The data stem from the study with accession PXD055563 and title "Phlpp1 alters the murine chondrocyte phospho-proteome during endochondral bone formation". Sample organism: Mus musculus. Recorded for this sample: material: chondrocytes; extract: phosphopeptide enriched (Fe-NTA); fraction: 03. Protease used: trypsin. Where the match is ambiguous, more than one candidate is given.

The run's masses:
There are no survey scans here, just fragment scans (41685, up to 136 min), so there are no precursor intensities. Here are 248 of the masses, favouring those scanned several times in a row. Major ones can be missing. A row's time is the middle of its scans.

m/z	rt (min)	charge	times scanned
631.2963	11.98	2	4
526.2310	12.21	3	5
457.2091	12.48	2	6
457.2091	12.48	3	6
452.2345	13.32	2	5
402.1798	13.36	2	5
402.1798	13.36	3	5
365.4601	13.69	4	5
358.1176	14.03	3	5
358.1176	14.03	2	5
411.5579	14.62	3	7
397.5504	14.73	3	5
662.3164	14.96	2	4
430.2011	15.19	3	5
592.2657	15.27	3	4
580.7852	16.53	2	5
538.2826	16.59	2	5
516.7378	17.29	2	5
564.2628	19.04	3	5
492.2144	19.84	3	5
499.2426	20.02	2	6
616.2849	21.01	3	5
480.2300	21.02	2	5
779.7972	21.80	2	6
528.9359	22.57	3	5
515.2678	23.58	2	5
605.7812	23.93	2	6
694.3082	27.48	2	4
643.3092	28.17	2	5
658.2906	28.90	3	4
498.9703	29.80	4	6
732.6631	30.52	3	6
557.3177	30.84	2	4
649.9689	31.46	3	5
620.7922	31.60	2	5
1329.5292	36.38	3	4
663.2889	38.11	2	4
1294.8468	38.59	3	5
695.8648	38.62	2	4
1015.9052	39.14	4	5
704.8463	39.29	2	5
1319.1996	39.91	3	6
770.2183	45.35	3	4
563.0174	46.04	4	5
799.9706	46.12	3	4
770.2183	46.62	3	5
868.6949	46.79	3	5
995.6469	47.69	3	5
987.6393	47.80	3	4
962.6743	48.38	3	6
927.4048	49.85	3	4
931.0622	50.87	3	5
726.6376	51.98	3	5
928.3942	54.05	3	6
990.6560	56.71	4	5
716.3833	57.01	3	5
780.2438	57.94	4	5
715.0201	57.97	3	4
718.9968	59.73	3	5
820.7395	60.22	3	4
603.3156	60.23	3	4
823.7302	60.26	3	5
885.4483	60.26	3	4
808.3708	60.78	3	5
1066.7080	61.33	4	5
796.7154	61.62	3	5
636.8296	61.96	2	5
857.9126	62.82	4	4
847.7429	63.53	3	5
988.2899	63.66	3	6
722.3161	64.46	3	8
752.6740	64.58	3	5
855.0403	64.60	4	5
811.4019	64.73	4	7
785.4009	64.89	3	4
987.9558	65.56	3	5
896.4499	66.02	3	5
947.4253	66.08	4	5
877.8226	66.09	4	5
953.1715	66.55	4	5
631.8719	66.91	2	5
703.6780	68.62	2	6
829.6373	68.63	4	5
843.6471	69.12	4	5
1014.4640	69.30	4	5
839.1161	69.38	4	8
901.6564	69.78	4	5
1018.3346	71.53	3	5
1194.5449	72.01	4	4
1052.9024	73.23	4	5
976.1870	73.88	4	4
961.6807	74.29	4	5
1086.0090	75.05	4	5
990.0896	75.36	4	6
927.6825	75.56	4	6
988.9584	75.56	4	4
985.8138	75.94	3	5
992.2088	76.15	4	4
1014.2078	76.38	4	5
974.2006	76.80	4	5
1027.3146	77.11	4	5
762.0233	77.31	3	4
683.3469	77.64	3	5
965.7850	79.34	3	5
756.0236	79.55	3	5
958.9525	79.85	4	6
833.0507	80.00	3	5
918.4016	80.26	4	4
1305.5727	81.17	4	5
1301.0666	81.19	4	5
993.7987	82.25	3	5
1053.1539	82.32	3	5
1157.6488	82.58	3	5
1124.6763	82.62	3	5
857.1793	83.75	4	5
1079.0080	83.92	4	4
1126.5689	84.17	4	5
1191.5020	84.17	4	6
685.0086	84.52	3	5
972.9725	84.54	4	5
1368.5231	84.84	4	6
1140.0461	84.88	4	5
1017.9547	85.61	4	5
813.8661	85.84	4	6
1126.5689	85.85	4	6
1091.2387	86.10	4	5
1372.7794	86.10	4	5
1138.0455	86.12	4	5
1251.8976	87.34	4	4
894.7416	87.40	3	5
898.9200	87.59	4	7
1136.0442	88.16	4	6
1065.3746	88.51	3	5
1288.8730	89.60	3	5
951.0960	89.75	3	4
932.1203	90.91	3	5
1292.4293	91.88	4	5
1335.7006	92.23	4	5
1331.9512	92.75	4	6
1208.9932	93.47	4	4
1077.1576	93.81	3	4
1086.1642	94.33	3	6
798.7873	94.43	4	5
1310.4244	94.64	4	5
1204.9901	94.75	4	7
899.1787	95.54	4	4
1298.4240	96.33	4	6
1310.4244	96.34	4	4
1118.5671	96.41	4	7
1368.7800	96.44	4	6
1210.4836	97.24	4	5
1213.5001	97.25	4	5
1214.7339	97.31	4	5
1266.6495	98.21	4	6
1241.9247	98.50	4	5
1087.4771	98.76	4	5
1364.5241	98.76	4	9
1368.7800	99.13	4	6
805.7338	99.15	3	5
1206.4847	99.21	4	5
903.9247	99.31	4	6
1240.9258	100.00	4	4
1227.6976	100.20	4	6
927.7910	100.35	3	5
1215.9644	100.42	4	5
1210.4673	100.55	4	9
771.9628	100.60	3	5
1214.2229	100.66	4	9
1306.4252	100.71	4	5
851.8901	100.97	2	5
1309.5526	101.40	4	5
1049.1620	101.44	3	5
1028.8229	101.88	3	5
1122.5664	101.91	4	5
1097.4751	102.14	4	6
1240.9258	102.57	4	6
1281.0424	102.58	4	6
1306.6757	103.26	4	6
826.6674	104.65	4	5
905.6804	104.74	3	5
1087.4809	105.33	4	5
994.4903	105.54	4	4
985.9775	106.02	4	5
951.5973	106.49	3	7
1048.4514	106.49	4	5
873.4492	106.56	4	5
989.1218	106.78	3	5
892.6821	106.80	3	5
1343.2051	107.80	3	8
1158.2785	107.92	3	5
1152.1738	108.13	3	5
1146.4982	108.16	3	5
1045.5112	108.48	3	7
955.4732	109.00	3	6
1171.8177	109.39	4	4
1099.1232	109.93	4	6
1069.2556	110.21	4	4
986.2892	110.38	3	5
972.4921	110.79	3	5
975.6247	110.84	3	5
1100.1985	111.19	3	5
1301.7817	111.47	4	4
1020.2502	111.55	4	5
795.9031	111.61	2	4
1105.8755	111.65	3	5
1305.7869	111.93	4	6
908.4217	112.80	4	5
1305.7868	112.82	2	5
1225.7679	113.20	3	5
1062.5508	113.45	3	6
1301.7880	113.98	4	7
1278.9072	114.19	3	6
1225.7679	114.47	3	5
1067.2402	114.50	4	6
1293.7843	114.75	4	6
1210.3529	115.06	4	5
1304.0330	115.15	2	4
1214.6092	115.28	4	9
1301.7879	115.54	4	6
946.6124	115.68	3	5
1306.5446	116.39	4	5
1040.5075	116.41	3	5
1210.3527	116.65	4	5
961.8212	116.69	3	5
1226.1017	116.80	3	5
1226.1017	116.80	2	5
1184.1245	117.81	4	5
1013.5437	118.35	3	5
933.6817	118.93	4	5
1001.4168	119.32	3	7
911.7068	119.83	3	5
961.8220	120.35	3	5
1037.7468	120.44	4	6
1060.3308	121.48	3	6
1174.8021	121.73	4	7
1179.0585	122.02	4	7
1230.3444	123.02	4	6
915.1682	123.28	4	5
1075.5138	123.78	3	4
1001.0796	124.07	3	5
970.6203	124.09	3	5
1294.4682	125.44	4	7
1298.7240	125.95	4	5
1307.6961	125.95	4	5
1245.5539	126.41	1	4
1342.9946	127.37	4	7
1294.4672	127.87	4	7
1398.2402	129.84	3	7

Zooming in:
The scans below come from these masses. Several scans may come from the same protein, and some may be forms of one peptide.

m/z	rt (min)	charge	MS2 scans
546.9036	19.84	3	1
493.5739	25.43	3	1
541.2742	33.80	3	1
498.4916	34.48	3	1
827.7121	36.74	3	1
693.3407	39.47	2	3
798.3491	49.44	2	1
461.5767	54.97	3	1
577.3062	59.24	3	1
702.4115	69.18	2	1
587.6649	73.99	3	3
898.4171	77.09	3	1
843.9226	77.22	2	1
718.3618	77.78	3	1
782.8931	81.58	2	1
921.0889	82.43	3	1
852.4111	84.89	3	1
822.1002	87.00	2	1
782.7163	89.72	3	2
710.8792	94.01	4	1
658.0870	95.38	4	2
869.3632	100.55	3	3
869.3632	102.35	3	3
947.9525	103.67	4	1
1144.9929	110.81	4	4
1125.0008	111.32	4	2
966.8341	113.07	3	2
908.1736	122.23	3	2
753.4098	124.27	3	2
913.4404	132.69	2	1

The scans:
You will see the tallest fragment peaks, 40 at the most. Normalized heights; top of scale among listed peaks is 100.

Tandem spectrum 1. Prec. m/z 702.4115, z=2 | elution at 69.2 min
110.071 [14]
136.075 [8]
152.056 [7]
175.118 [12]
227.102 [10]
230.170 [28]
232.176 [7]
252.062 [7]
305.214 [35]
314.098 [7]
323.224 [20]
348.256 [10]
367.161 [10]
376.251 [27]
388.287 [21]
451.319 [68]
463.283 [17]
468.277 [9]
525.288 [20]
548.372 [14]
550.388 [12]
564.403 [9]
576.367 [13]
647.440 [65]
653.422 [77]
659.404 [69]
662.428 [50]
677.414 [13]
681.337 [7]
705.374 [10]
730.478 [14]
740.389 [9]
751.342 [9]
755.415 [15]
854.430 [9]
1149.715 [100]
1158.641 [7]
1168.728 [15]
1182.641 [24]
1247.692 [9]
First choice: (+304.21)-ASLT(+79.97)PVK(+304.21)
Assignment confidence: 99%
Annotation:
  451.319 y1 +K(+304.21)
  550.388 y2 +V
  647.440 y3 +P
  376.251 b1 +(+304.21)-A
  463.283 b2 +S
  576.367 b3 +L
  854.430 b5 +T(+79.97)P
  730.478 y4-H3PO4
  659.404 b4-H3PO4
  348.256 a1
  548.372 a3
  653.422 p-H3PO4^2+
  305.214 intact tag

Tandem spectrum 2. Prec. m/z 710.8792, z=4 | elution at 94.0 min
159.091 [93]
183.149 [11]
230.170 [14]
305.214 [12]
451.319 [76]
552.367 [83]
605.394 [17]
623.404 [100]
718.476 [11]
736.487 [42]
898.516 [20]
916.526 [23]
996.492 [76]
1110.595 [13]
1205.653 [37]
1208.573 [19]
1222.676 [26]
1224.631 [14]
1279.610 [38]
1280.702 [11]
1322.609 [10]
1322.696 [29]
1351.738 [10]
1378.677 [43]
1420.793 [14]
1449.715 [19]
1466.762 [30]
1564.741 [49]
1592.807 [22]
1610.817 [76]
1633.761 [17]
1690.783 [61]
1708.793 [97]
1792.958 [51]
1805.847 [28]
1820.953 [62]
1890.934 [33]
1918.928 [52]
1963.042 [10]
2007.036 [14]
First choice: (+304.21)-RRS(+79.97)PDPDAVADSGPLWLATK(+304.21)
Assignment confidence: 99%
Annotation:
  451.319 y1 +K(+304.21)
  552.367 y2 +T
  623.404 y3 +A
  736.487 y4 +L
  996.492 b5
  1208.573 b7 +PD
  1279.610 b8 +A
  1378.677 b9 +V
  1449.715 b10 +A
  1564.741 b11 +D
  1708.793 b13 +SG
  1805.847 b14 +P
  1918.928 b15 +L
  605.394 y3-H2O
  718.476 y4-H2O
  898.516 b5-H3PO4
  1110.595 b7-H3PO4
  1280.702 b9-H3PO4
  1351.738 b10-H3PO4
  1466.762 b11-H3PO4
  1633.761 b12-H2O
  1610.817 b13-H3PO4
  1690.783 b13-H2O
  1820.953 b15-H3PO4
  2007.036 b16-H3PO4
  1890.934 a15
  159.091 imm(W)
  305.214 intact tag

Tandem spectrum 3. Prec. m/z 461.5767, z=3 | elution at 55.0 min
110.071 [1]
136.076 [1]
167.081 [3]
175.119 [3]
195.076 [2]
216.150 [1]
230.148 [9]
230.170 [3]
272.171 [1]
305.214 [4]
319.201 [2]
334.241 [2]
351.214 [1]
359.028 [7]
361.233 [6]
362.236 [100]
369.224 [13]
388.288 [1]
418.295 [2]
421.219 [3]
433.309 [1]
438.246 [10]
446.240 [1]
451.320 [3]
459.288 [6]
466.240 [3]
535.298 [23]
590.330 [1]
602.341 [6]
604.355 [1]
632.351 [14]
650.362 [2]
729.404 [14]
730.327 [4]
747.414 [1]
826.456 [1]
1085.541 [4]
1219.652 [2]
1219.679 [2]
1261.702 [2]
First choice: (+304.21)-GPPPPPS(+79.97)PPR
Assignment confidence: 99%
Annotation:
  175.119 y1 +R
  272.171 y2 +P
  369.224 y3 +P
  730.327 y6 +PPS(+79.97)
  362.236 b1 +(+304.21)-G
  459.288 b2 +P
  351.214 y3-H2O
  438.246 y4-H3PO4
  535.298 y5-H3PO4
  632.351 y6-H3PO4
  729.404 y7-H3PO4
  826.456 y8-H3PO4
  334.241 a1
  305.214 intact tag

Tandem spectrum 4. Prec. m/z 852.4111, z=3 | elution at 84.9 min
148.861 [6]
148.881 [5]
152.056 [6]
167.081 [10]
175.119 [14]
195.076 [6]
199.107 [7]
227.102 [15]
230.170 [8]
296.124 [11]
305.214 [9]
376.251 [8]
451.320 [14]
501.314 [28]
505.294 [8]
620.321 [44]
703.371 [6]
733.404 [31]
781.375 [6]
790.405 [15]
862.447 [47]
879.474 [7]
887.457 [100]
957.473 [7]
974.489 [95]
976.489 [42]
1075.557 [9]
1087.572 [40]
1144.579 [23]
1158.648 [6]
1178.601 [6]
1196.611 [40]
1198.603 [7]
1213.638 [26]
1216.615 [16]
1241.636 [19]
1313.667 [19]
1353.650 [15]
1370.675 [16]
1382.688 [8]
First choice: (+304.21)-AEDLENVS(+79.97)PEISPSSDNIVR
Assignment confidence: 99%
Annotation:
  175.119 y1 +R
  501.314 y4 +NIV
  703.371 y6 +SD
  790.405 y7 +S
  887.457 y8 +P
  974.489 y9 +S
  1087.572 y10 +I
  1216.615 y11 +E
  1313.667 y12 +P
  376.251 b1 +(+304.21)-A
  505.294 b2 +E
  620.321 b3 +D
  733.404 b4 +L
  862.447 b5 +E
  976.489 b6 +N
  1075.557 b7 +V
  1198.603 y11-H2O
  1382.688 y13-H3PO4
  1144.579 b8-H3PO4
  1241.636 b9-H3PO4
  1370.675 b10-H3PO4
  199.107 int. PE-CO
  227.102 int. PE
  305.214 intact tag

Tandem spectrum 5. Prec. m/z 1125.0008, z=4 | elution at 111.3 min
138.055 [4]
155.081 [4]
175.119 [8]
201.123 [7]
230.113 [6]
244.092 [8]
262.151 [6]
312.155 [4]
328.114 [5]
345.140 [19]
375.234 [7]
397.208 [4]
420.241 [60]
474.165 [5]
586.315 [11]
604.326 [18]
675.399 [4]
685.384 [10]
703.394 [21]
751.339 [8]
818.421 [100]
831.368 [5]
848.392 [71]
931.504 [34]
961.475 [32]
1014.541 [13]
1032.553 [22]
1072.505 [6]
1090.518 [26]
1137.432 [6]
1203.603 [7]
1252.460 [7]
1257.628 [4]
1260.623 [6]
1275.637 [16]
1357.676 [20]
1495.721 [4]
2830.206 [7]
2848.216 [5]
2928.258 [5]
First choice: (+304.21)-DPSVDITQDLVDESEEERFDDM(+15.99)SS(+79.97)PGLELPSC(+57.02)ELSR
Assignment confidence: 60%
Lower-ranked matches: (+304.21)-DPSVDITQDLVDESEEERFDDM(+15.99)S(+79.97)SPGLELPSC(+57.02)ELSR 15%; (+304.21)-DPSVDITQDLVDES(+79.97)EEERFDDM(+15.99)SSPGLELPSC(+57.02)ELSR 15%
Positional isomers that this scan does not fully resolve.
Annotation (first sequence):
  175.119 y1 +R
  262.151 y2 +S
  375.234 y3 +L
  751.339 y6 +SC(+57.02)E
  848.392 y7 +P
  961.475 y8 +L
  1090.518 y9 +E
  1203.603 y10 +L
  1260.623 y11 +G
  1357.676 y12 +P
  420.241 b1 +(+304.21)-D
  604.326 b3 +PS
  703.394 b4 +V
  818.421 b5 +D
  931.504 b6 +I
  1032.553 b7 +T
  1275.637 b9 +QD
  831.368 y7-NH3
  1072.505 y9-H2O
  586.315 b3-H2O
  685.384 b4-H2O
  1014.541 b7-H2O
  1257.628 b9-H2O
  675.399 a4
  155.081 int. PG
  201.123 int. LS
  230.113 int. TQ
  244.092 int. QD
  345.140 int. TQD
  397.208 int. PGLE
  474.165 int. PSC(+57.02)E

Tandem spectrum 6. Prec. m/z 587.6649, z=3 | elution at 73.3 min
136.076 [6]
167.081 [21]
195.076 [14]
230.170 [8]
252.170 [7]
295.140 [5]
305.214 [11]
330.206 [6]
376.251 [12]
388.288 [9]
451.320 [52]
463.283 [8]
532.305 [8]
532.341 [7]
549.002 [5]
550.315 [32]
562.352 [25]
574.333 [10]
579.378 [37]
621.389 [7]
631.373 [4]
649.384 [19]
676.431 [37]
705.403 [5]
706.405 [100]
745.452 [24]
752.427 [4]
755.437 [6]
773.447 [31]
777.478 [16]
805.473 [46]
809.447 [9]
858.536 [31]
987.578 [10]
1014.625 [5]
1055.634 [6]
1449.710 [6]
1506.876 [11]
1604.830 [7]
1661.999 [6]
First choice: (+304.21)-ASSVGVLS(+79.97)PQK(+304.21)
Assignment confidence: 99%
Annotation:
  451.320 y1 +K(+304.21)
  579.378 y2 +Q
  676.431 y3 +P
  376.251 b1 +(+304.21)-A
  463.283 b2 +S
  550.315 b3 +S
  649.384 b4 +V
  706.405 b5 +G
  805.473 b6 +V
  562.352 y2-NH3
  330.206 y3-NH3^2+
  745.452 y4-H3PO4
  858.536 y5-H3PO4
  1014.625 y7-H3PO4
  532.305 b3-H2O
  631.373 b4-H2O
  987.578 b8-H3PO4
  621.389 a4
  777.478 a6
  305.214 intact tag

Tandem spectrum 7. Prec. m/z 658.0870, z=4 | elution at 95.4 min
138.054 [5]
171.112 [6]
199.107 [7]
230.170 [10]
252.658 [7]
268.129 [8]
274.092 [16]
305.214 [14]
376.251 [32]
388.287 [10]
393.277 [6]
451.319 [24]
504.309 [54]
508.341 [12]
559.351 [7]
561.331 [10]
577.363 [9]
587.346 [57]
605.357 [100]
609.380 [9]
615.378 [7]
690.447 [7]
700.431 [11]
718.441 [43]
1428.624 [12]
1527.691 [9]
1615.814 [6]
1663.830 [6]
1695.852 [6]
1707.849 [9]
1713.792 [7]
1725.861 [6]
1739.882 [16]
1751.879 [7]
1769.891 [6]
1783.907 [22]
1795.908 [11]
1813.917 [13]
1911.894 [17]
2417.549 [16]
First choice: (+304.21)-AQGRGEVGSGAGPGT(+79.97)Q(+0.98)AGPSAK(+304.21)
Assignment confidence: 35%
Lower-ranked matches: (+304.21)-AQGRGEVGS(+79.97)GAGPGTQAGPSAK(+304.21) picked at isotope +1 5%; (+304.21)-AQGRGEVGSGAGPGT(+79.97)QAGPSAK(+304.21) picked at isotope +1 5%; (+304.21)-AQGRGEVGSGAGPGTQAGPS(+79.97)AK(+304.21) picked at isotope +1 5%
Annotation (first sequence):
  451.319 y1 +K(+304.21)
  376.251 b1 +(+304.21)-A
  504.309 b2 +Q
  561.331 b3 +G
  305.214 intact tag

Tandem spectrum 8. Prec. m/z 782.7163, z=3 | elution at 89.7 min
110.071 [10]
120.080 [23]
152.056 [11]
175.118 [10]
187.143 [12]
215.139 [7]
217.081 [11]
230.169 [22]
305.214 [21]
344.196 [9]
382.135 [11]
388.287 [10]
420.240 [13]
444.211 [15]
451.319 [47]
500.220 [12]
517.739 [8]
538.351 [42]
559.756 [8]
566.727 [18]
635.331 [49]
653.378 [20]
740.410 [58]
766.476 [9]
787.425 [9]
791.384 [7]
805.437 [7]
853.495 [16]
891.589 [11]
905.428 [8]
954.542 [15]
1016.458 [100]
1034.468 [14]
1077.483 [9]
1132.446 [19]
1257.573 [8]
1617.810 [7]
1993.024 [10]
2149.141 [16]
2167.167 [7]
First choice: (+304.21)-DSQSS(+79.97)NEFLTISDSK(+304.21)
Assignment confidence: 60%
Lower-ranked matches: (+304.21)-DSQS(+79.97)SNEFLTISDSK(+304.21) 35%
Positional isomers that this scan does not fully resolve.
Annotation (first sequence):
  451.319 y1 +K(+304.21)
  538.351 y2 +S
  653.378 y3 +D
  740.410 y4 +S
  853.495 y5 +I
  954.542 y6 +T
  420.240 b1 +(+304.21)-D
  635.331 b3 +SQ
  1132.446 b7
  791.384 b5-H3PO4
  905.428 b6-H3PO4
  1034.468 b7-H3PO4
  187.143 int. LT-CO
  215.139 int. LT
  120.080 imm(F)
  305.214 intact tag

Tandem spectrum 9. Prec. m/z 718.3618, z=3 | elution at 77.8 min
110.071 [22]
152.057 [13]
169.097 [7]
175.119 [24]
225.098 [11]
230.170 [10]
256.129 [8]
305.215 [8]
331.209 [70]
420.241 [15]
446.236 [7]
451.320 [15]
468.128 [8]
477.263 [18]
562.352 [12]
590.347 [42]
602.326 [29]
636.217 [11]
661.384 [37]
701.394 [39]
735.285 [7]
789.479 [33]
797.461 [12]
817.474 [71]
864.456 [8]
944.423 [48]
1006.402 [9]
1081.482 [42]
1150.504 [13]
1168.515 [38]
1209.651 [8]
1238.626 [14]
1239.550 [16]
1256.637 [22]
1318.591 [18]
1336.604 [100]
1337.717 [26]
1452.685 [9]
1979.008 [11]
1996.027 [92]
First choice: (+304.21)-DGLAGVPASHY(+79.97)VGVDGVR
Assignment confidence: 99%
Annotation:
  175.119 y1 +R
  331.209 y3 +GV
  446.236 y4 +D
  602.326 y6 +GV
  701.394 y7 +V
  944.423 y8 +Y(+79.97)
  1081.482 y9 +H
  1168.515 y10 +S
  1239.550 y11 +A
  1336.604 y12 +P
  420.241 b1 +(+304.21)-D
  477.263 b2 +G
  590.347 b3 +L
  661.384 b4 +A
  817.474 b6 +GV
  1209.651 b10
  1452.685 b11 +Y(+79.97)
  1150.504 y10-H2O
  1318.591 y12-H2O
  562.352 a3
  789.479 a6
  169.097 int. PA
  225.098 int. SH
  256.129 int. PAS
  468.128 int. SHY(+79.97)
  636.217 int. PASHY(+79.97)
  735.285 int. PASHY(+79.97)V
  110.071 imm(H)
  305.215 intact tag

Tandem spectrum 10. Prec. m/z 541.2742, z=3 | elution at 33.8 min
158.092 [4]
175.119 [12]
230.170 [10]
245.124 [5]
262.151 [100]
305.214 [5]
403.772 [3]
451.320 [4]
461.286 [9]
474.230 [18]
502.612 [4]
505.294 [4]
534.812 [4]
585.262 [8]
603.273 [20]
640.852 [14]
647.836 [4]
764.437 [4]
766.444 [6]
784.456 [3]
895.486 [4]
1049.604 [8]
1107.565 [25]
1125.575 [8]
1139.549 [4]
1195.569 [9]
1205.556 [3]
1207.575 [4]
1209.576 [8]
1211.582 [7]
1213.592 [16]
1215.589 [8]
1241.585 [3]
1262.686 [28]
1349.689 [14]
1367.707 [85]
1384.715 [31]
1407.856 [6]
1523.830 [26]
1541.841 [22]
First choice: (+304.21)-K(+304.21)S(+79.97)DEPDSR
Assignment confidence: 99%
Annotation:
  175.119 y1 +R
  262.151 y2 +S
  474.230 y4 +PD
  603.273 y5 +E
  158.092 y1-NH3
  245.124 y2-NH3
  585.262 y5-H2O
  403.772 b2-H3PO4^2+
  461.286 b3-H3PO4^2+
  1262.686 b6-H3PO4
  305.214 intact tag

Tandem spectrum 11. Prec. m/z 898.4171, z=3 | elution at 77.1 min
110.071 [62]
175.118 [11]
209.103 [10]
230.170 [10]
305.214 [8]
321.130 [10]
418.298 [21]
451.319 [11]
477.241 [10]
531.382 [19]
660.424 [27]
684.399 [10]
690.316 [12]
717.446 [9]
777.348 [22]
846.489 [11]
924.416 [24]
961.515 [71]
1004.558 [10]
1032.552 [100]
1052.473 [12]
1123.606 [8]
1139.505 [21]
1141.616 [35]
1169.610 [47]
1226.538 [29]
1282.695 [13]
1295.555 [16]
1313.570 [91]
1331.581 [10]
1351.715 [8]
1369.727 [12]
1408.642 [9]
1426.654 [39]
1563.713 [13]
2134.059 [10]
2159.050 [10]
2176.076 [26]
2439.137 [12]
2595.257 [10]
First choice: (+304.21)-LLEGEDAHLSSSQFSSGS(+79.97)QSSR
Assignment confidence: 55%
Lower-ranked matches: (+304.21)-LLEGEDAHLSSSQFSS(+79.97)GSQSSR 30%
Positional isomers that this scan does not fully resolve.
Annotation (first sequence):
  175.118 y1 +R
  477.241 y4 +QSS
  418.298 b1 +(+304.21)-L
  531.382 b2 +L
  660.424 b3 +E
  717.446 b4 +G
  846.489 b5 +E
  961.515 b6 +D
  1032.552 b7 +A
  1169.610 b8 +H
  1282.695 b9 +L
  1369.727 b10 +S
  690.316 y7-H3PO4
  777.348 y8-H3PO4
  924.416 y9-H3PO4
  1052.473 y10-H3PO4
  1139.505 y11-H3PO4
  1226.538 y12-H3PO4
  1313.570 y13-H3PO4
  1426.654 y14-H3PO4
  1563.713 y15-H3PO4
  1351.715 b10-H2O
  1004.558 a7
  1141.616 a8
  209.103 int. AH
  110.071 imm(H)
  305.214 intact tag

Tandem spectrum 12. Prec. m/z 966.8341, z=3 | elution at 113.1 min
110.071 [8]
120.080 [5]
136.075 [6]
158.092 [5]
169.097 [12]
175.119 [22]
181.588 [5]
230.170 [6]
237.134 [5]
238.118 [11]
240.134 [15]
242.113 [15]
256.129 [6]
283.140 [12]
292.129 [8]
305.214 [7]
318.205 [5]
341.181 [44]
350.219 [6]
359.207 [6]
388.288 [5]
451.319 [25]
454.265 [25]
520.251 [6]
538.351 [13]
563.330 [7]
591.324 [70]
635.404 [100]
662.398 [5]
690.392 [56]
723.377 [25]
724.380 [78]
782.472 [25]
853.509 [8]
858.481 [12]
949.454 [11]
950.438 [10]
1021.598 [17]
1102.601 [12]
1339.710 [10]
First choice: (+42.01)-AQVLHVPAPFPGTPGQAS(+79.97)PAAFPSK(+304.21)
Assignment confidence: 75%
Lower-ranked matches: (+42.01)-AQVLHVPAPFPGT(+79.97)PGQASPAAFPSK(+304.21) 20%
Positional isomers that this scan does not fully resolve.
Annotation (first sequence):
  451.319 y1 +K(+304.21)
  538.351 y2 +S
  635.404 y3 +P
  318.205 y3^2+
  782.472 y4 +F
  853.509 y5 +A
  1021.598 y7 +PA
  242.113 b2 +(+42.01)-AQ
  341.181 b3 +V
  454.265 b4 +L
  591.324 b5 +H
  690.392 b6 +V
  858.481 b8 +PA
  1102.601 b10 +PF
  1339.710 b13-H2O
  563.330 a5
  662.398 a6
  169.097 int. PA
  237.134 int. HV
  238.118 int. PGT-H2O
  240.134 int. PAA
  256.129 int. PGT
  283.140 int. PGQ
  350.219 int. VLH
  110.071 imm(H)
  120.080 imm(F)
  305.214 intact tag

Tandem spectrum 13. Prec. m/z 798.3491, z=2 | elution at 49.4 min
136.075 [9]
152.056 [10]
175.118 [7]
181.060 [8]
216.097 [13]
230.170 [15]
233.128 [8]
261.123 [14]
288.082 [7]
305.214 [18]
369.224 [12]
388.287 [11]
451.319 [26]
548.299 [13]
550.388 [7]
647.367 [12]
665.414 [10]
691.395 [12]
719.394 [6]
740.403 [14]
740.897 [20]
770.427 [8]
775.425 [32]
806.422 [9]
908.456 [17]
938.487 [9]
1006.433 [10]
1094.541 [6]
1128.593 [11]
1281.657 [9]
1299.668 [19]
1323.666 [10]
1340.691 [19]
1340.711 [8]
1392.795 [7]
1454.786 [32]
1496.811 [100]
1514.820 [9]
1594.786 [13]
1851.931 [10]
First choice: (+304.21)-ENVQYSS(+79.97)VNGD
Assignment confidence: 45%
Lower-ranked matches: (+304.21)-ENVQYS(+79.97)SVNGD 40%
Positional isomers that this scan does not fully resolve.
Annotation (first sequence):
  548.299 b2 +(+304.21)-EN
  647.367 b3 +V
  775.425 b4 +Q
  938.487 b5 +Y
  288.082 y3-NH3
  1094.541 b7-H3PO4
  136.075 imm(Y)
  305.214 intact tag

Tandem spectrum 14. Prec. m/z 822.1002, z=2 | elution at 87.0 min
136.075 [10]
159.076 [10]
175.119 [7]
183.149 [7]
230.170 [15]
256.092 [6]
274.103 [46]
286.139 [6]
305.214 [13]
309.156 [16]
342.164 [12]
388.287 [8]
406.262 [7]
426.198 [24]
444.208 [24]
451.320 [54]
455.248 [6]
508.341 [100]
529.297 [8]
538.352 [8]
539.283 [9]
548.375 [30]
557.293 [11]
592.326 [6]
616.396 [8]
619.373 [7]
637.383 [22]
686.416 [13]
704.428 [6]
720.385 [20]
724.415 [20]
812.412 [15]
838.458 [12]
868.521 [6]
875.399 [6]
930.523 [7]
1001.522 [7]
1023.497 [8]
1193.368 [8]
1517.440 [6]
First choice: unidentified

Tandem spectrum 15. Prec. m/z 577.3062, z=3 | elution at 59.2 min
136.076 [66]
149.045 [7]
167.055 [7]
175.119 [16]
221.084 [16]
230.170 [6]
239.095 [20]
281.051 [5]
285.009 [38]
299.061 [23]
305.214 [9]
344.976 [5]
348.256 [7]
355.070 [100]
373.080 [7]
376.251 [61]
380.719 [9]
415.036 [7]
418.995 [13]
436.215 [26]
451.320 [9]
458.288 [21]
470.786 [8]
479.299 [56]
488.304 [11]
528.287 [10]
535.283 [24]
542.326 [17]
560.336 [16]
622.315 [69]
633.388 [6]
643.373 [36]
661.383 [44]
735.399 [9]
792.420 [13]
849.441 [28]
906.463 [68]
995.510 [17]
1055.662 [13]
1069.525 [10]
First choice: (+304.21)-APSTYGGGLSVSSSR
Assignment confidence: 99%
Annotation:
  175.119 y1 +R
  436.215 y4 +SSS
  535.283 y5 +V
  622.315 y6 +S
  735.399 y7 +L
  792.420 y8 +G
  849.441 y9 +G
  906.463 y10 +G
  1069.525 y11 +Y
  376.251 b1 +(+304.21)-A
  560.336 b3 +PS
  661.383 b4 +T
  995.510 b8
  542.326 b3-H2O
  643.373 b4-H2O
  348.256 a1
  633.388 a4
  136.076 imm(Y)
  305.214 intact tag

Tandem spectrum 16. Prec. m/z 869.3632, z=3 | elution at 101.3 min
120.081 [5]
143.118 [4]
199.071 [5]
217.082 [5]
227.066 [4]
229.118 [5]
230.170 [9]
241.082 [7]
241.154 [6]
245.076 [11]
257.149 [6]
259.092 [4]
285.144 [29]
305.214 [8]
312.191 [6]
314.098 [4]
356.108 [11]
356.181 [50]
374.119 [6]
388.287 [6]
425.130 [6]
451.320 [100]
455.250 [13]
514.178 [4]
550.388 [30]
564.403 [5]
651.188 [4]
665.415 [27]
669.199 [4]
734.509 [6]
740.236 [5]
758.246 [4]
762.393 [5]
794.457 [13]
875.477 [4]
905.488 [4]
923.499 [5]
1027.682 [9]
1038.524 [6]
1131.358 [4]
First choice: (+304.21)-T(+79.97)EES(+79.97)AEAC(+57.02)EEPEDDVK(+304.21)
Assignment confidence: 35%
Annotation:
  451.320 y1 +K(+304.21)
  550.388 y2 +V
  665.415 y3 +D
  455.250 y5^2+ +ED
  305.214 intact tag

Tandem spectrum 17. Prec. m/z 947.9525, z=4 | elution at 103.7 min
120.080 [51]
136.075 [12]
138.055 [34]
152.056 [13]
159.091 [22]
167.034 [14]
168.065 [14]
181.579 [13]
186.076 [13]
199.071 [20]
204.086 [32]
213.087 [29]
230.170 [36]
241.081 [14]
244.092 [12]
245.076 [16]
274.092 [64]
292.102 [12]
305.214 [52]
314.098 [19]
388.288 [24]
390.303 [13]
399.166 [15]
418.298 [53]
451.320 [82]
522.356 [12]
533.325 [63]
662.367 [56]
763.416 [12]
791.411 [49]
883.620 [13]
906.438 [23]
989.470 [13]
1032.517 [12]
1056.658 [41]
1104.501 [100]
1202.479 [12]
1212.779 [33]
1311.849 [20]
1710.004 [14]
First choice: (+304.21)-LDEEDT(+79.97)DFEEDNENPDWVSELK(+304.21)K(+304.21)
Assignment confidence: 99%
Annotation:
  451.320 y1 +K(+304.21)
  883.620 y2 +K(+304.21)
  1212.779 y5 +SEL
  1311.849 y6 +V
  1710.004 y9 +PDW
  418.298 b1 +(+304.21)-L
  533.325 b2 +D
  662.367 b3 +E
  791.411 b4 +E
  906.438 b5 +D
  1202.479 b7 +T(+79.97)D
  989.470 b6-H3PO4
  1104.501 b7-H3PO4
  390.303 a1
  763.416 a4
  213.087 int. PD
  244.092 int. NE
  245.076 int. DE
  399.166 int. PDW
  120.080 imm(F)
  159.091 imm(W)
  305.214 intact tag

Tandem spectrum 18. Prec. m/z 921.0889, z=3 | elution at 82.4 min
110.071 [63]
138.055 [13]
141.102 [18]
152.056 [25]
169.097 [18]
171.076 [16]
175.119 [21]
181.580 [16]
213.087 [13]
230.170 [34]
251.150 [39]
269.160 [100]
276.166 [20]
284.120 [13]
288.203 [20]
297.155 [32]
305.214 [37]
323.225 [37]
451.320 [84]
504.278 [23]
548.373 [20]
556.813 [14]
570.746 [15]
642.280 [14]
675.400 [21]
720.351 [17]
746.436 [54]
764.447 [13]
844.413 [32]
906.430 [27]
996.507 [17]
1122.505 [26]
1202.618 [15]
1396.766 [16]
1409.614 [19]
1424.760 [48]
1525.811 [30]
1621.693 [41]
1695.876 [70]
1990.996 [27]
First choice: (+304.21)-SS(+79.97)TLAPAQPDGTESEWTDVETR
Assignment confidence: 40%
Lower-ranked matches: (+304.21)-S(+79.97)STLAPAQPDGTESEWTDVETR 35%; (+304.21)-SST(+79.97)LAPAQPDGTESEWTDVETR 15%
Positional isomers that this scan does not fully resolve.
Annotation (first sequence):
  175.119 y1 +R
  276.166 y2 +T
  504.278 y4 +VE
  720.351 y6 +TD
  906.430 y7 +W
  1122.505 y9 +SE
  1409.614 y12 +GTE
  1621.693 y14 +PD
  844.413 b5
  642.280 b3-H2O
  675.400 b4-H3PO4
  746.436 b5-H3PO4
  297.155 int. PAQ
  305.214 intact tag

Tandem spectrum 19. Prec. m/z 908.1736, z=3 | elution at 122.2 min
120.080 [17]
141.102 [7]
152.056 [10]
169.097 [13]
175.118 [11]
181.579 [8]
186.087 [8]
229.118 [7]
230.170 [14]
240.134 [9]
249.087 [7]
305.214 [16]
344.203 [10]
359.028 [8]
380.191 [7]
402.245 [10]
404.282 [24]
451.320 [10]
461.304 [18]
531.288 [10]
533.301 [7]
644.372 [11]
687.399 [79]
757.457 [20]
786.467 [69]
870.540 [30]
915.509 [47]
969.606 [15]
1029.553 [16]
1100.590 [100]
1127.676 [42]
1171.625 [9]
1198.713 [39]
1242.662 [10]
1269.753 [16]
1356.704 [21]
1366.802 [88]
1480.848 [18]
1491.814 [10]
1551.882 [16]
First choice: not identified

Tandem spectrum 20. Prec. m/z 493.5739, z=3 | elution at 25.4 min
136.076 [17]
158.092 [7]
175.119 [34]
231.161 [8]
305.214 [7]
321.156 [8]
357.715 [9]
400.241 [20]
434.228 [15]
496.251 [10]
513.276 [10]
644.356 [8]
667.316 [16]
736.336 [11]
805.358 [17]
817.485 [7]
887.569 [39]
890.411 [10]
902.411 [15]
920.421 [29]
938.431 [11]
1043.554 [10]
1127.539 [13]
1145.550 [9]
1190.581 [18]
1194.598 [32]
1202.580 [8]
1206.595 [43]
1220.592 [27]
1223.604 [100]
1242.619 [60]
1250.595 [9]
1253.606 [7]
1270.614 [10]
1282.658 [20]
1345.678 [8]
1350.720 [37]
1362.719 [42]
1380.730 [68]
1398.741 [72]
First choice: (+304.21)-RPSS(+79.97)GNASYR
Assignment confidence: 85%
Lower-ranked matches: (+304.21)-RPS(+79.97)SGNASYR 15%
Positional isomers that this scan does not fully resolve.
Annotation (first sequence):
  175.119 y1 +R
  496.251 y4 +ASY
  667.316 y6 +GN
  231.161 b1^2+ +(+304.21)-R
  158.092 y1-NH3
  321.156 y2-NH3
  736.336 y7-H3PO4
  920.421 y9-H3PO4
  357.715 b4-H3PO4^2+
  1043.554 b8-H3PO4
  1206.595 b9-H3PO4
  136.076 imm(Y)
  305.214 intact tag

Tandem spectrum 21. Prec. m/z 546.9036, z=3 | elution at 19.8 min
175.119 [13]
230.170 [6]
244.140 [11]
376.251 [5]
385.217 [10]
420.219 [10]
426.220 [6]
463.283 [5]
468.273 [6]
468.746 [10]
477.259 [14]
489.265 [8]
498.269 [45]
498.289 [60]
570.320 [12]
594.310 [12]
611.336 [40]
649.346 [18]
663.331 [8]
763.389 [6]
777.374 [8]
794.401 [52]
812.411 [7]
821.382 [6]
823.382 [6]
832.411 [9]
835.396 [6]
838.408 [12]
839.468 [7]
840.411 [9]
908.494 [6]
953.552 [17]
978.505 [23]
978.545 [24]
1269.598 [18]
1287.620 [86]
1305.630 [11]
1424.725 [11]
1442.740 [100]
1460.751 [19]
First choice: (+304.21)-ASADNS(+79.97)PGRGS(+79.97)R
Assignment confidence: 90%
Annotation:
  175.119 y1 +R
  376.251 b1 +(+304.21)-A
  463.283 b2 +S
  649.346 b4 +AD
  763.389 b5 +N
  244.140 y2-H3PO4
  611.336 y6-H3PO4
  832.411 b6-H3PO4

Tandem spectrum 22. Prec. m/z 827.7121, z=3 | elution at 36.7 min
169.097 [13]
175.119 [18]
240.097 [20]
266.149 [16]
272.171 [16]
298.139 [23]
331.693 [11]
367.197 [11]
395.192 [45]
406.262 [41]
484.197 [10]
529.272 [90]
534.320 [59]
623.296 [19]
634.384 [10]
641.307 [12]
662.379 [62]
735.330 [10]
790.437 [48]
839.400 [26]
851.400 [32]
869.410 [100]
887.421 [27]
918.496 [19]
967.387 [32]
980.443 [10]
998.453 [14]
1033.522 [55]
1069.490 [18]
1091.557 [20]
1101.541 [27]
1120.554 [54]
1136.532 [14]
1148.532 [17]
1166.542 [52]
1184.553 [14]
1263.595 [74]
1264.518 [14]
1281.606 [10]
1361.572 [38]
First choice: (+304.21)-TQQQQDSPPAEPSSS(+79.97)PQER
Assignment confidence: 75%
Lower-ranked matches: (+304.21)-TQQQQDSPPAEPSS(+79.97)SPQER 15%; (+304.21)-TQQQQDSPPAEPS(+79.97)SSPQER 10%
Positional isomers that this scan does not fully resolve.
Annotation (first sequence):
  175.119 y1 +R
  529.272 y4 +PQE
  967.387 y8
  484.197 y8^2+
  1264.518 y11 +PAE
  1361.572 y12 +P
  406.262 b1 +(+304.21)-T
  534.320 b2 +Q
  662.379 b3 +Q
  790.437 b4 +Q
  918.496 b5 +Q
  1033.522 b6 +D
  1120.554 b7 +S
  869.410 y8-H3PO4
  998.453 y9-H3PO4
  1069.490 y10-H3PO4
  1166.542 y11-H3PO4
  1263.595 y12-H3PO4
  634.384 a3
  169.097 int. PA
  266.149 int. PPA
  298.139 int. PAE
  395.192 int. PPAE

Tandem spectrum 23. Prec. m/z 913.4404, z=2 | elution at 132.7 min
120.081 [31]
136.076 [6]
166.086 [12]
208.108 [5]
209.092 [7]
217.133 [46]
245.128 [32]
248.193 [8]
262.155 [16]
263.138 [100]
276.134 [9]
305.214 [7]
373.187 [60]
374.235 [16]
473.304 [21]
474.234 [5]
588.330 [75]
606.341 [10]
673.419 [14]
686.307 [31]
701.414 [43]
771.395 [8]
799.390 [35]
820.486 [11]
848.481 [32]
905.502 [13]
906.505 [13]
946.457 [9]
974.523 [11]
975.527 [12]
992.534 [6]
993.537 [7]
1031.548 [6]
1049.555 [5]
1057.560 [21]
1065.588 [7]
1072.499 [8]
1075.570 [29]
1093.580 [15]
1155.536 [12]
First choice: (+304.21)-S(+79.97)VDIFGSTPFQPF
Assignment confidence: 90%
Annotation:
  166.086 y1 +F
  263.138 y2 +P
  686.307 b3 +(+304.21)-S(+79.97)VD
  799.390 b4 +I
  946.457 b5 +F
  245.128 y2-H2O
  373.187 y3-H2O
  473.304 b2-H3PO4
  588.330 b3-H3PO4
  701.414 b4-H3PO4
  848.481 b5-H3PO4
  905.502 b6-H3PO4
  992.534 b7-H3PO4
  1072.499 b7-H2O
  1093.580 b8-H3PO4
  771.395 a4
  276.134 int. FQ
  474.234 int. TPFQ
  120.081 imm(F)
  305.214 intact tag
  906.505 b6-H3PO4 isotope
  993.537 b7-H3PO4 isotope

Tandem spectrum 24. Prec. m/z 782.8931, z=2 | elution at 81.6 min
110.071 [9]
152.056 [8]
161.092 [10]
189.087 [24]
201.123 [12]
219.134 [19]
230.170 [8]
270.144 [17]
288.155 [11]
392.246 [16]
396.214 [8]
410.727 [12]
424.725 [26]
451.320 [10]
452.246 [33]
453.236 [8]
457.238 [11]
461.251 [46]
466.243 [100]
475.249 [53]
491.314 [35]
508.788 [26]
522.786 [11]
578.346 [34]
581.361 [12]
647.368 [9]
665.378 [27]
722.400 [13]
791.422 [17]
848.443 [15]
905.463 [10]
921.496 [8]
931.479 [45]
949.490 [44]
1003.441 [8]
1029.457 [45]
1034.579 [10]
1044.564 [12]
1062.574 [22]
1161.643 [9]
First choice: (+304.21)-SVSSGS(+79.97)GTLVSTV
Assignment confidence: 99%
Annotation:
  219.134 y2 +TV
  392.246 b1 +(+304.21)-S
  491.314 b2 +V
  578.346 b3 +S
  665.378 b4 +S
  722.400 b5 +G
  201.123 y2-H2O
  288.155 y3-H2O
  647.368 b4-H2O
  791.422 b6-H3PO4
  848.443 b7-H3PO4
  949.490 b8-H3PO4
  1029.457 b8-H2O
  1062.574 b9-H3PO4
  1161.643 b10-H3PO4

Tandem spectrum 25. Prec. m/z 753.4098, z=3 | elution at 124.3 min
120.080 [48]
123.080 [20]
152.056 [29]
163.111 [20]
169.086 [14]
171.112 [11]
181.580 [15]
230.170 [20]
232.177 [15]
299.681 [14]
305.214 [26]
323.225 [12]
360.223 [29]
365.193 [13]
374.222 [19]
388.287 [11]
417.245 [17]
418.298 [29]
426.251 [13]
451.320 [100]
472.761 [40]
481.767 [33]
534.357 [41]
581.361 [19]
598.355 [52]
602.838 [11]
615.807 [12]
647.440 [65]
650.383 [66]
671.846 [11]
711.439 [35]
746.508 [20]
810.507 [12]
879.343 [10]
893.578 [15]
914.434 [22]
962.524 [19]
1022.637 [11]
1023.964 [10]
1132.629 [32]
First choice: (+304.21)-LYS(+79.97)PSQIGAFVLM(+15.99)K(+304.21)
Assignment confidence: 99%
Annotation:
  451.320 y1 +K(+304.21)
  598.355 y2 +M(+15.99)
  299.681 y2^2+
  711.439 y3 +L
  810.507 y4 +V
  418.298 b1 +(+304.21)-L
  581.361 b2 +Y
  534.357 y2-CH4SO
  647.440 y3-CH4SO
  746.508 y4-CH4SO
  893.578 y5-CH4SO
  650.383 b3-H3PO4
  914.434 b5-H2O
  962.524 b6-H3PO4
  1132.629 b8-H3PO4
  171.112 int. IG
  120.080 imm(F)
  305.214 intact tag

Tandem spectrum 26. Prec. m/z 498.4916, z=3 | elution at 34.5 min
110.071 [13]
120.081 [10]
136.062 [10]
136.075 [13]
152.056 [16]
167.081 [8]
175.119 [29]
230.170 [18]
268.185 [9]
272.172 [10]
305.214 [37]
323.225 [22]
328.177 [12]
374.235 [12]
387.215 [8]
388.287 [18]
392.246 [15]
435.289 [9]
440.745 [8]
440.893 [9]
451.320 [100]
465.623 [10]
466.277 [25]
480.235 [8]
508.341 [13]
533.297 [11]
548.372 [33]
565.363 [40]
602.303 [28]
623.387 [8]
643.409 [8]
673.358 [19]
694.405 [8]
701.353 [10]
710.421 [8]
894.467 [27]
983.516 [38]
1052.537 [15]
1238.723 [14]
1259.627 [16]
First choice: no confident match

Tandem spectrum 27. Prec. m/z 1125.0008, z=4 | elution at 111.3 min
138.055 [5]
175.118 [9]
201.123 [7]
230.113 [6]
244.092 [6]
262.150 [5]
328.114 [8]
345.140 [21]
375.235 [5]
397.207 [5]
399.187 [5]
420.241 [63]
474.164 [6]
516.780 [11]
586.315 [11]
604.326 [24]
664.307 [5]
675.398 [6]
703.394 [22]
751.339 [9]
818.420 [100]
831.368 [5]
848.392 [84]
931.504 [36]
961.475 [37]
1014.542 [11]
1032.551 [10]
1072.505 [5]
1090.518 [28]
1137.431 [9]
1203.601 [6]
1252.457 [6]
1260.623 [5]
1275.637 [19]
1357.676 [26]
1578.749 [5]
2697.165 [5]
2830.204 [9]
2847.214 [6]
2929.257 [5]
First choice: (+304.21)-DPSVDITQDLVDESEEERFDDM(+15.99)SS(+79.97)PGLELPSC(+57.02)ELSR
Assignment confidence: 65%
Lower-ranked matches: (+304.21)-DPSVDITQDLVDESEEERFDDM(+15.99)S(+79.97)SPGLELPSC(+57.02)ELSR 20%; (+304.21)-DPSVDITQDLVDES(+79.97)EEERFDDM(+15.99)SSPGLELPSC(+57.02)ELSR 15%
Positional isomers that this scan does not fully resolve.
Annotation (first sequence):
  175.118 y1 +R
  262.150 y2 +S
  375.235 y3 +L
  664.307 y5 +C(+57.02)E
  751.339 y6 +S
  848.392 y7 +P
  961.475 y8 +L
  1090.518 y9 +E
  1203.601 y10 +L
  1260.623 y11 +G
  1357.676 y12 +P
  420.241 b1 +(+304.21)-D
  604.326 b3 +PS
  703.394 b4 +V
  818.420 b5 +D
  931.504 b6 +I
  1032.551 b7 +T
  1275.637 b9 +QD
  831.368 y7-NH3
  1072.505 y9-H2O
  586.315 b3-H2O
  1014.542 b7-H2O
  675.398 a4
  201.123 int. LS
  230.113 int. TQ
  244.092 int. QD
  345.140 int. TQD
  397.207 int. PGLE
  399.187 int. PSVD
  474.164 int. PSC(+57.02)E

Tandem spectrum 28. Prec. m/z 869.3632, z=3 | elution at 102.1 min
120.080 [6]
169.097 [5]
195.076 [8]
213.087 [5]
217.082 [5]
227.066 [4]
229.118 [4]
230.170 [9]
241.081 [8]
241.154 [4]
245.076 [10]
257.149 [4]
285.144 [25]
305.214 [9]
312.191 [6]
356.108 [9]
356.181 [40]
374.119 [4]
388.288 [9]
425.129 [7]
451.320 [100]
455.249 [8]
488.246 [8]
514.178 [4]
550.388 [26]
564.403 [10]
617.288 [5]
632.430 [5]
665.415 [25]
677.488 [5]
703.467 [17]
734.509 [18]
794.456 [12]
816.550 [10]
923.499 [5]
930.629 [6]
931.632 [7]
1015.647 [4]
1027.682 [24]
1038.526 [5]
First choice: (+304.21)-T(+79.97)EES(+79.97)AEAC(+57.02)EEPEDDVK(+304.21)
Assignment confidence: 45%
Annotation:
  451.320 y1 +K(+304.21)
  550.388 y2 +V
  665.415 y3 +D
  455.249 y5^2+ +ED
  305.214 intact tag

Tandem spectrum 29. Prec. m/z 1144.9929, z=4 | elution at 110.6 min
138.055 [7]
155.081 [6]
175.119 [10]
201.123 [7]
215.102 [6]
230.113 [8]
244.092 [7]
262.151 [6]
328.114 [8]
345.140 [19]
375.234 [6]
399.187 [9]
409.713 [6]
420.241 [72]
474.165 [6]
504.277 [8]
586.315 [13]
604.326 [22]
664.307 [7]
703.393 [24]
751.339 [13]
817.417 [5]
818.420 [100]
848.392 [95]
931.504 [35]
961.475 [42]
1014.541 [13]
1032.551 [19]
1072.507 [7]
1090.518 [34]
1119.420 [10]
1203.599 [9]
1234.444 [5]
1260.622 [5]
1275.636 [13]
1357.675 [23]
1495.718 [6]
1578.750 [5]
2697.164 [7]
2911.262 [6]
First choice: (+304.21)-DPSVDITQDLVDESEEERFDDM(+15.99)S(+79.97)S(+79.97)PGLELPSC(+57.02)ELSR
Assignment confidence: 50%
Lower-ranked matches: (+304.21)-DPSVDITQDLVDES(+79.97)EEERFDDM(+15.99)SS(+79.97)PGLELPSC(+57.02)ELSR 40%; (+304.21)-DPSVDITQDLVDES(+79.97)EEERFDDM(+15.99)S(+79.97)SPGLELPSC(+57.02)ELSR 10%
Positional isomers that this scan does not fully resolve.
Annotation (first sequence):
  175.119 y1 +R
  262.151 y2 +S
  375.234 y3 +L
  504.277 y4 +E
  664.307 y5 +C(+57.02)
  751.339 y6 +S
  848.392 y7 +P
  961.475 y8 +L
  1090.518 y9 +E
  1203.599 y10 +L
  1260.622 y11 +G
  1357.675 y12 +P
  420.241 b1 +(+304.21)-D
  604.326 b3 +PS
  703.393 b4 +V
  818.420 b5 +D
  931.504 b6 +I
  1032.551 b7 +T
  1275.636 b9 +QD
  1072.507 y9-H2O
  586.315 b3-H2O
  1014.541 b7-H2O
  155.081 int. PG
  201.123 int. LS
  215.102 int. VD
  230.113 int. TQ
  244.092 int. QD
  345.140 int. TQD
  399.187 int. PSVD
  474.165 int. PSC(+57.02)E

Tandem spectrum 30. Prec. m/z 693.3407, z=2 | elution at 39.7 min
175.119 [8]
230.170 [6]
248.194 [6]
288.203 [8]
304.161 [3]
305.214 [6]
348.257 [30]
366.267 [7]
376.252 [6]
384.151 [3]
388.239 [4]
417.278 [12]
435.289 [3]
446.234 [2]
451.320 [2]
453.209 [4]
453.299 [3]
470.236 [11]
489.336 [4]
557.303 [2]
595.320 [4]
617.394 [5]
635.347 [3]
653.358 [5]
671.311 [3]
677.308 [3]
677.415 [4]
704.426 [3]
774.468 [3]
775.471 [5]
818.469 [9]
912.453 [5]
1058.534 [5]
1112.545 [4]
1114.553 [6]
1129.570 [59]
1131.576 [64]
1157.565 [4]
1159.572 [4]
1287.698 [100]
First choice: (+304.21)-ALQSNPS(+79.97)ER
Assignment confidence: 99%
Annotation:
  175.119 y1 +R
  304.161 y2 +E
  376.252 b1 +(+304.21)-A
  489.336 b2 +L
  617.394 b3 +Q
  704.426 b4 +S
  818.469 b5 +N
  470.236 y4-H3PO4
  671.311 y6-H3PO4
  912.453 y8-H3PO4
  348.257 a1
  305.214 intact tag

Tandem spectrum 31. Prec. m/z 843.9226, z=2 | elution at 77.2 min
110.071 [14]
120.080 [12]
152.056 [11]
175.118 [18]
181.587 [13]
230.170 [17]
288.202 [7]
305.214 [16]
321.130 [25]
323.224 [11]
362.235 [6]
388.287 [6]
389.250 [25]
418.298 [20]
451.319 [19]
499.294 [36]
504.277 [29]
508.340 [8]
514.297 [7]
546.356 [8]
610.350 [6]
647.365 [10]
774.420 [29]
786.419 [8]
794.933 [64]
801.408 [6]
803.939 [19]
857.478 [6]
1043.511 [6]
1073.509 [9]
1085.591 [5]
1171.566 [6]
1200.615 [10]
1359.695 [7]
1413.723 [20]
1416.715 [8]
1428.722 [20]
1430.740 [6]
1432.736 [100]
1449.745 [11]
First choice: (+304.21)-LQNQS(+79.97)LDDLTR
Assignment confidence: 99%
Annotation:
  175.118 y1 +R
  389.250 y3 +LT
  504.277 y4 +D
  418.298 b1 +(+304.21)-L
  546.356 b2 +Q
  801.408 y7-H3PO4
  1043.511 y9-H3PO4
  1171.566 y10-H3PO4
  857.478 b5-H3PO4
  1085.591 b7-H3PO4
  1200.615 b8-H3PO4
  794.933 p-H3PO4^2+
  305.214 intact tag

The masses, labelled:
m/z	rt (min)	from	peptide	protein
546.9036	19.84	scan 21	(+304.21)-ASADNS(+79.97)PGRGS(+79.97)R	Arhgap39
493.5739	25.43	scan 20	(+304.21)-RPSS(+79.97)GNASYR (site uncertain)	Dst
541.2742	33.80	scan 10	(+304.21)-K(+304.21)S(+79.97)DEPDSR	Mical1
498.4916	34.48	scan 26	unlabelled	-
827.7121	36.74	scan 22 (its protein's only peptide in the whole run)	(+304.21)-TQQQQDSPPAEPSSS(+79.97)PQER (site uncertain)	RIKEN cDNA 2900026A02 gene (A0A1B0GR85) (rests on one peptide)
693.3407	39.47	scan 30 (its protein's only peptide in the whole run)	(+304.21)-ALQSNPS(+79.97)ER	Pvr (rests on one peptide)
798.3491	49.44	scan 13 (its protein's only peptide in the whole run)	(+304.21)-ENVQYSS(+79.97)VNGD (site uncertain)	Pvr (rests on one peptide)
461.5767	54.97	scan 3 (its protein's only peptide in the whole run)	(+304.21)-GPPPPPS(+79.97)PPR	Zcchc2 (rests on one peptide)
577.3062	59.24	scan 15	(+304.21)-APSTYGGGLSVSSSR	KRT14 of Homo sapiens (or a close relative), a contaminant
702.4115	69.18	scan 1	(+304.21)-ASLT(+79.97)PVK(+304.21)	Arhgap39 (or a close relative)
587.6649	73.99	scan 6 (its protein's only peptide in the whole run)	(+304.21)-ASSVGVLS(+79.97)PQK(+304.21)	Hmgxb4 (rests on one peptide)
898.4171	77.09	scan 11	(+304.21)-LLEGEDAHLSSSQFSSGS(+79.97)QSSR (site uncertain)	KRT14 of Homo sapiens (or a close relative), a contaminant
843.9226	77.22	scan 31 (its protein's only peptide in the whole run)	(+304.21)-LQNQS(+79.97)LDDLTR	Fam53a (rests on one peptide)
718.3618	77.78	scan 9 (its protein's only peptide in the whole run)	(+304.21)-DGLAGVPASHY(+79.97)VGVDGVR	Pcdhga10 (rests on one peptide)
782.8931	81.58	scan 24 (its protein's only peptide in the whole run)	(+304.21)-SVSSGS(+79.97)GTLVSTV	Baiap2 (or a close relative) (rests on one peptide)
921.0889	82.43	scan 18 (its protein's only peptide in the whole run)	(+304.21)-SS(+79.97)TLAPAQPDGTESEWTDVETR (site uncertain)	Kif23 (rests on one peptide)
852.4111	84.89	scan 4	(+304.21)-AEDLENVS(+79.97)PEISPSSDNIVR	Dst
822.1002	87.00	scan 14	unlabelled	-
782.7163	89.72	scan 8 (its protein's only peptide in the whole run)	(+304.21)-DSQSS(+79.97)NEFLTISDSK(+304.21) (site uncertain)	Bmp2k (rests on one peptide)
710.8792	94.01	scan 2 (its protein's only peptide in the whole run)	(+304.21)-RRS(+79.97)PDPDAVADSGPLWLATK(+304.21)	Usp19 (rests on one peptide)
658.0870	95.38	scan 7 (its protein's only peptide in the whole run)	(+304.21)-AQGRGEVGSGAGPGT(+79.97)Q(+0.98)AGPSAK(+304.21) (only a guess)	Usp19, if the peptide is right (rests on one peptide)
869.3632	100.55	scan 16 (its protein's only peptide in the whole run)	(+304.21)-T(+79.97)EES(+79.97)AEAC(+57.02)EEPEDDVK(+304.21) (only a guess)	Ddx18, if the peptide is right (rests on one peptide)
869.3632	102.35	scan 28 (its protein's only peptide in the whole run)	(+304.21)-T(+79.97)EES(+79.97)AEAC(+57.02)EEPEDDVK(+304.21) (only a guess)	Ddx18, if the peptide is right (rests on one peptide)
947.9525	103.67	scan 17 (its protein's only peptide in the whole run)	(+304.21)-LDEEDT(+79.97)DFEEDNENPDWVSELK(+304.21)K(+304.21)	Nek3 (rests on one peptide)
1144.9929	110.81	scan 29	(+304.21)-DPSVDITQDLVDESEEERFDDM(+15.99)S(+79.97)S(+79.97)PGLELPSC(+57.02)ELSR (site uncertain)	Ppp4r3a
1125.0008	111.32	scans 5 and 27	(+304.21)-DPSVDITQDLVDESEEERFDDM(+15.99)SS(+79.97)PGLELPSC(+57.02)ELSR (site uncertain)	Ppp4r3a
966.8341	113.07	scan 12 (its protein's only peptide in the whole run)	(+42.01)-AQVLHVPAPFPGTPGQAS(+79.97)PAAFPSK(+304.21) (site uncertain)	Kank2 (rests on one peptide)
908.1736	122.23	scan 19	unlabelled	-
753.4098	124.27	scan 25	(+304.21)-LYS(+79.97)PSQIGAFVLM(+15.99)K(+304.21)	Hspa9
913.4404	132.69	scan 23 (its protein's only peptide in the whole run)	(+304.21)-S(+79.97)VDIFGSTPFQPF	Bmp2k (rests on one peptide)

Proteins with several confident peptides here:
- Scans 1 and 21: 2 peptides of Rho GTPase-activating protein 39 (Arhgap39, P59281). These scans cover residues 118-129 and 527-533 of its 1107 residues. 1 of the peptides could also come from a close relative.
- Scans 4 and 20: 2 peptides of Dystonin (Dst, S4R1P5). These scans cover residues 138-147 and 2888-2907 of its 7717 residues.
- Scans 8 and 23: 2 peptides of BMP-2-inducible protein kinase (Bmp2k, Q91Z96). These scans cover residues 908-920 and 1009-1023 of its 1138 residues.
- Scans 11 and 15: 2 peptides of Keratin, type I cytoskeletal 14 (KRT14, P02533, Homo sapiens), a common contaminant. These scans cover residues 42-56 and 418-439 of its 472 residues.
- Scans 13 and 30: 2 peptides of Tumor-associated glycoprotein E4 (Pvr, Q60977). These scans cover residues 385-404 of its 415 residues.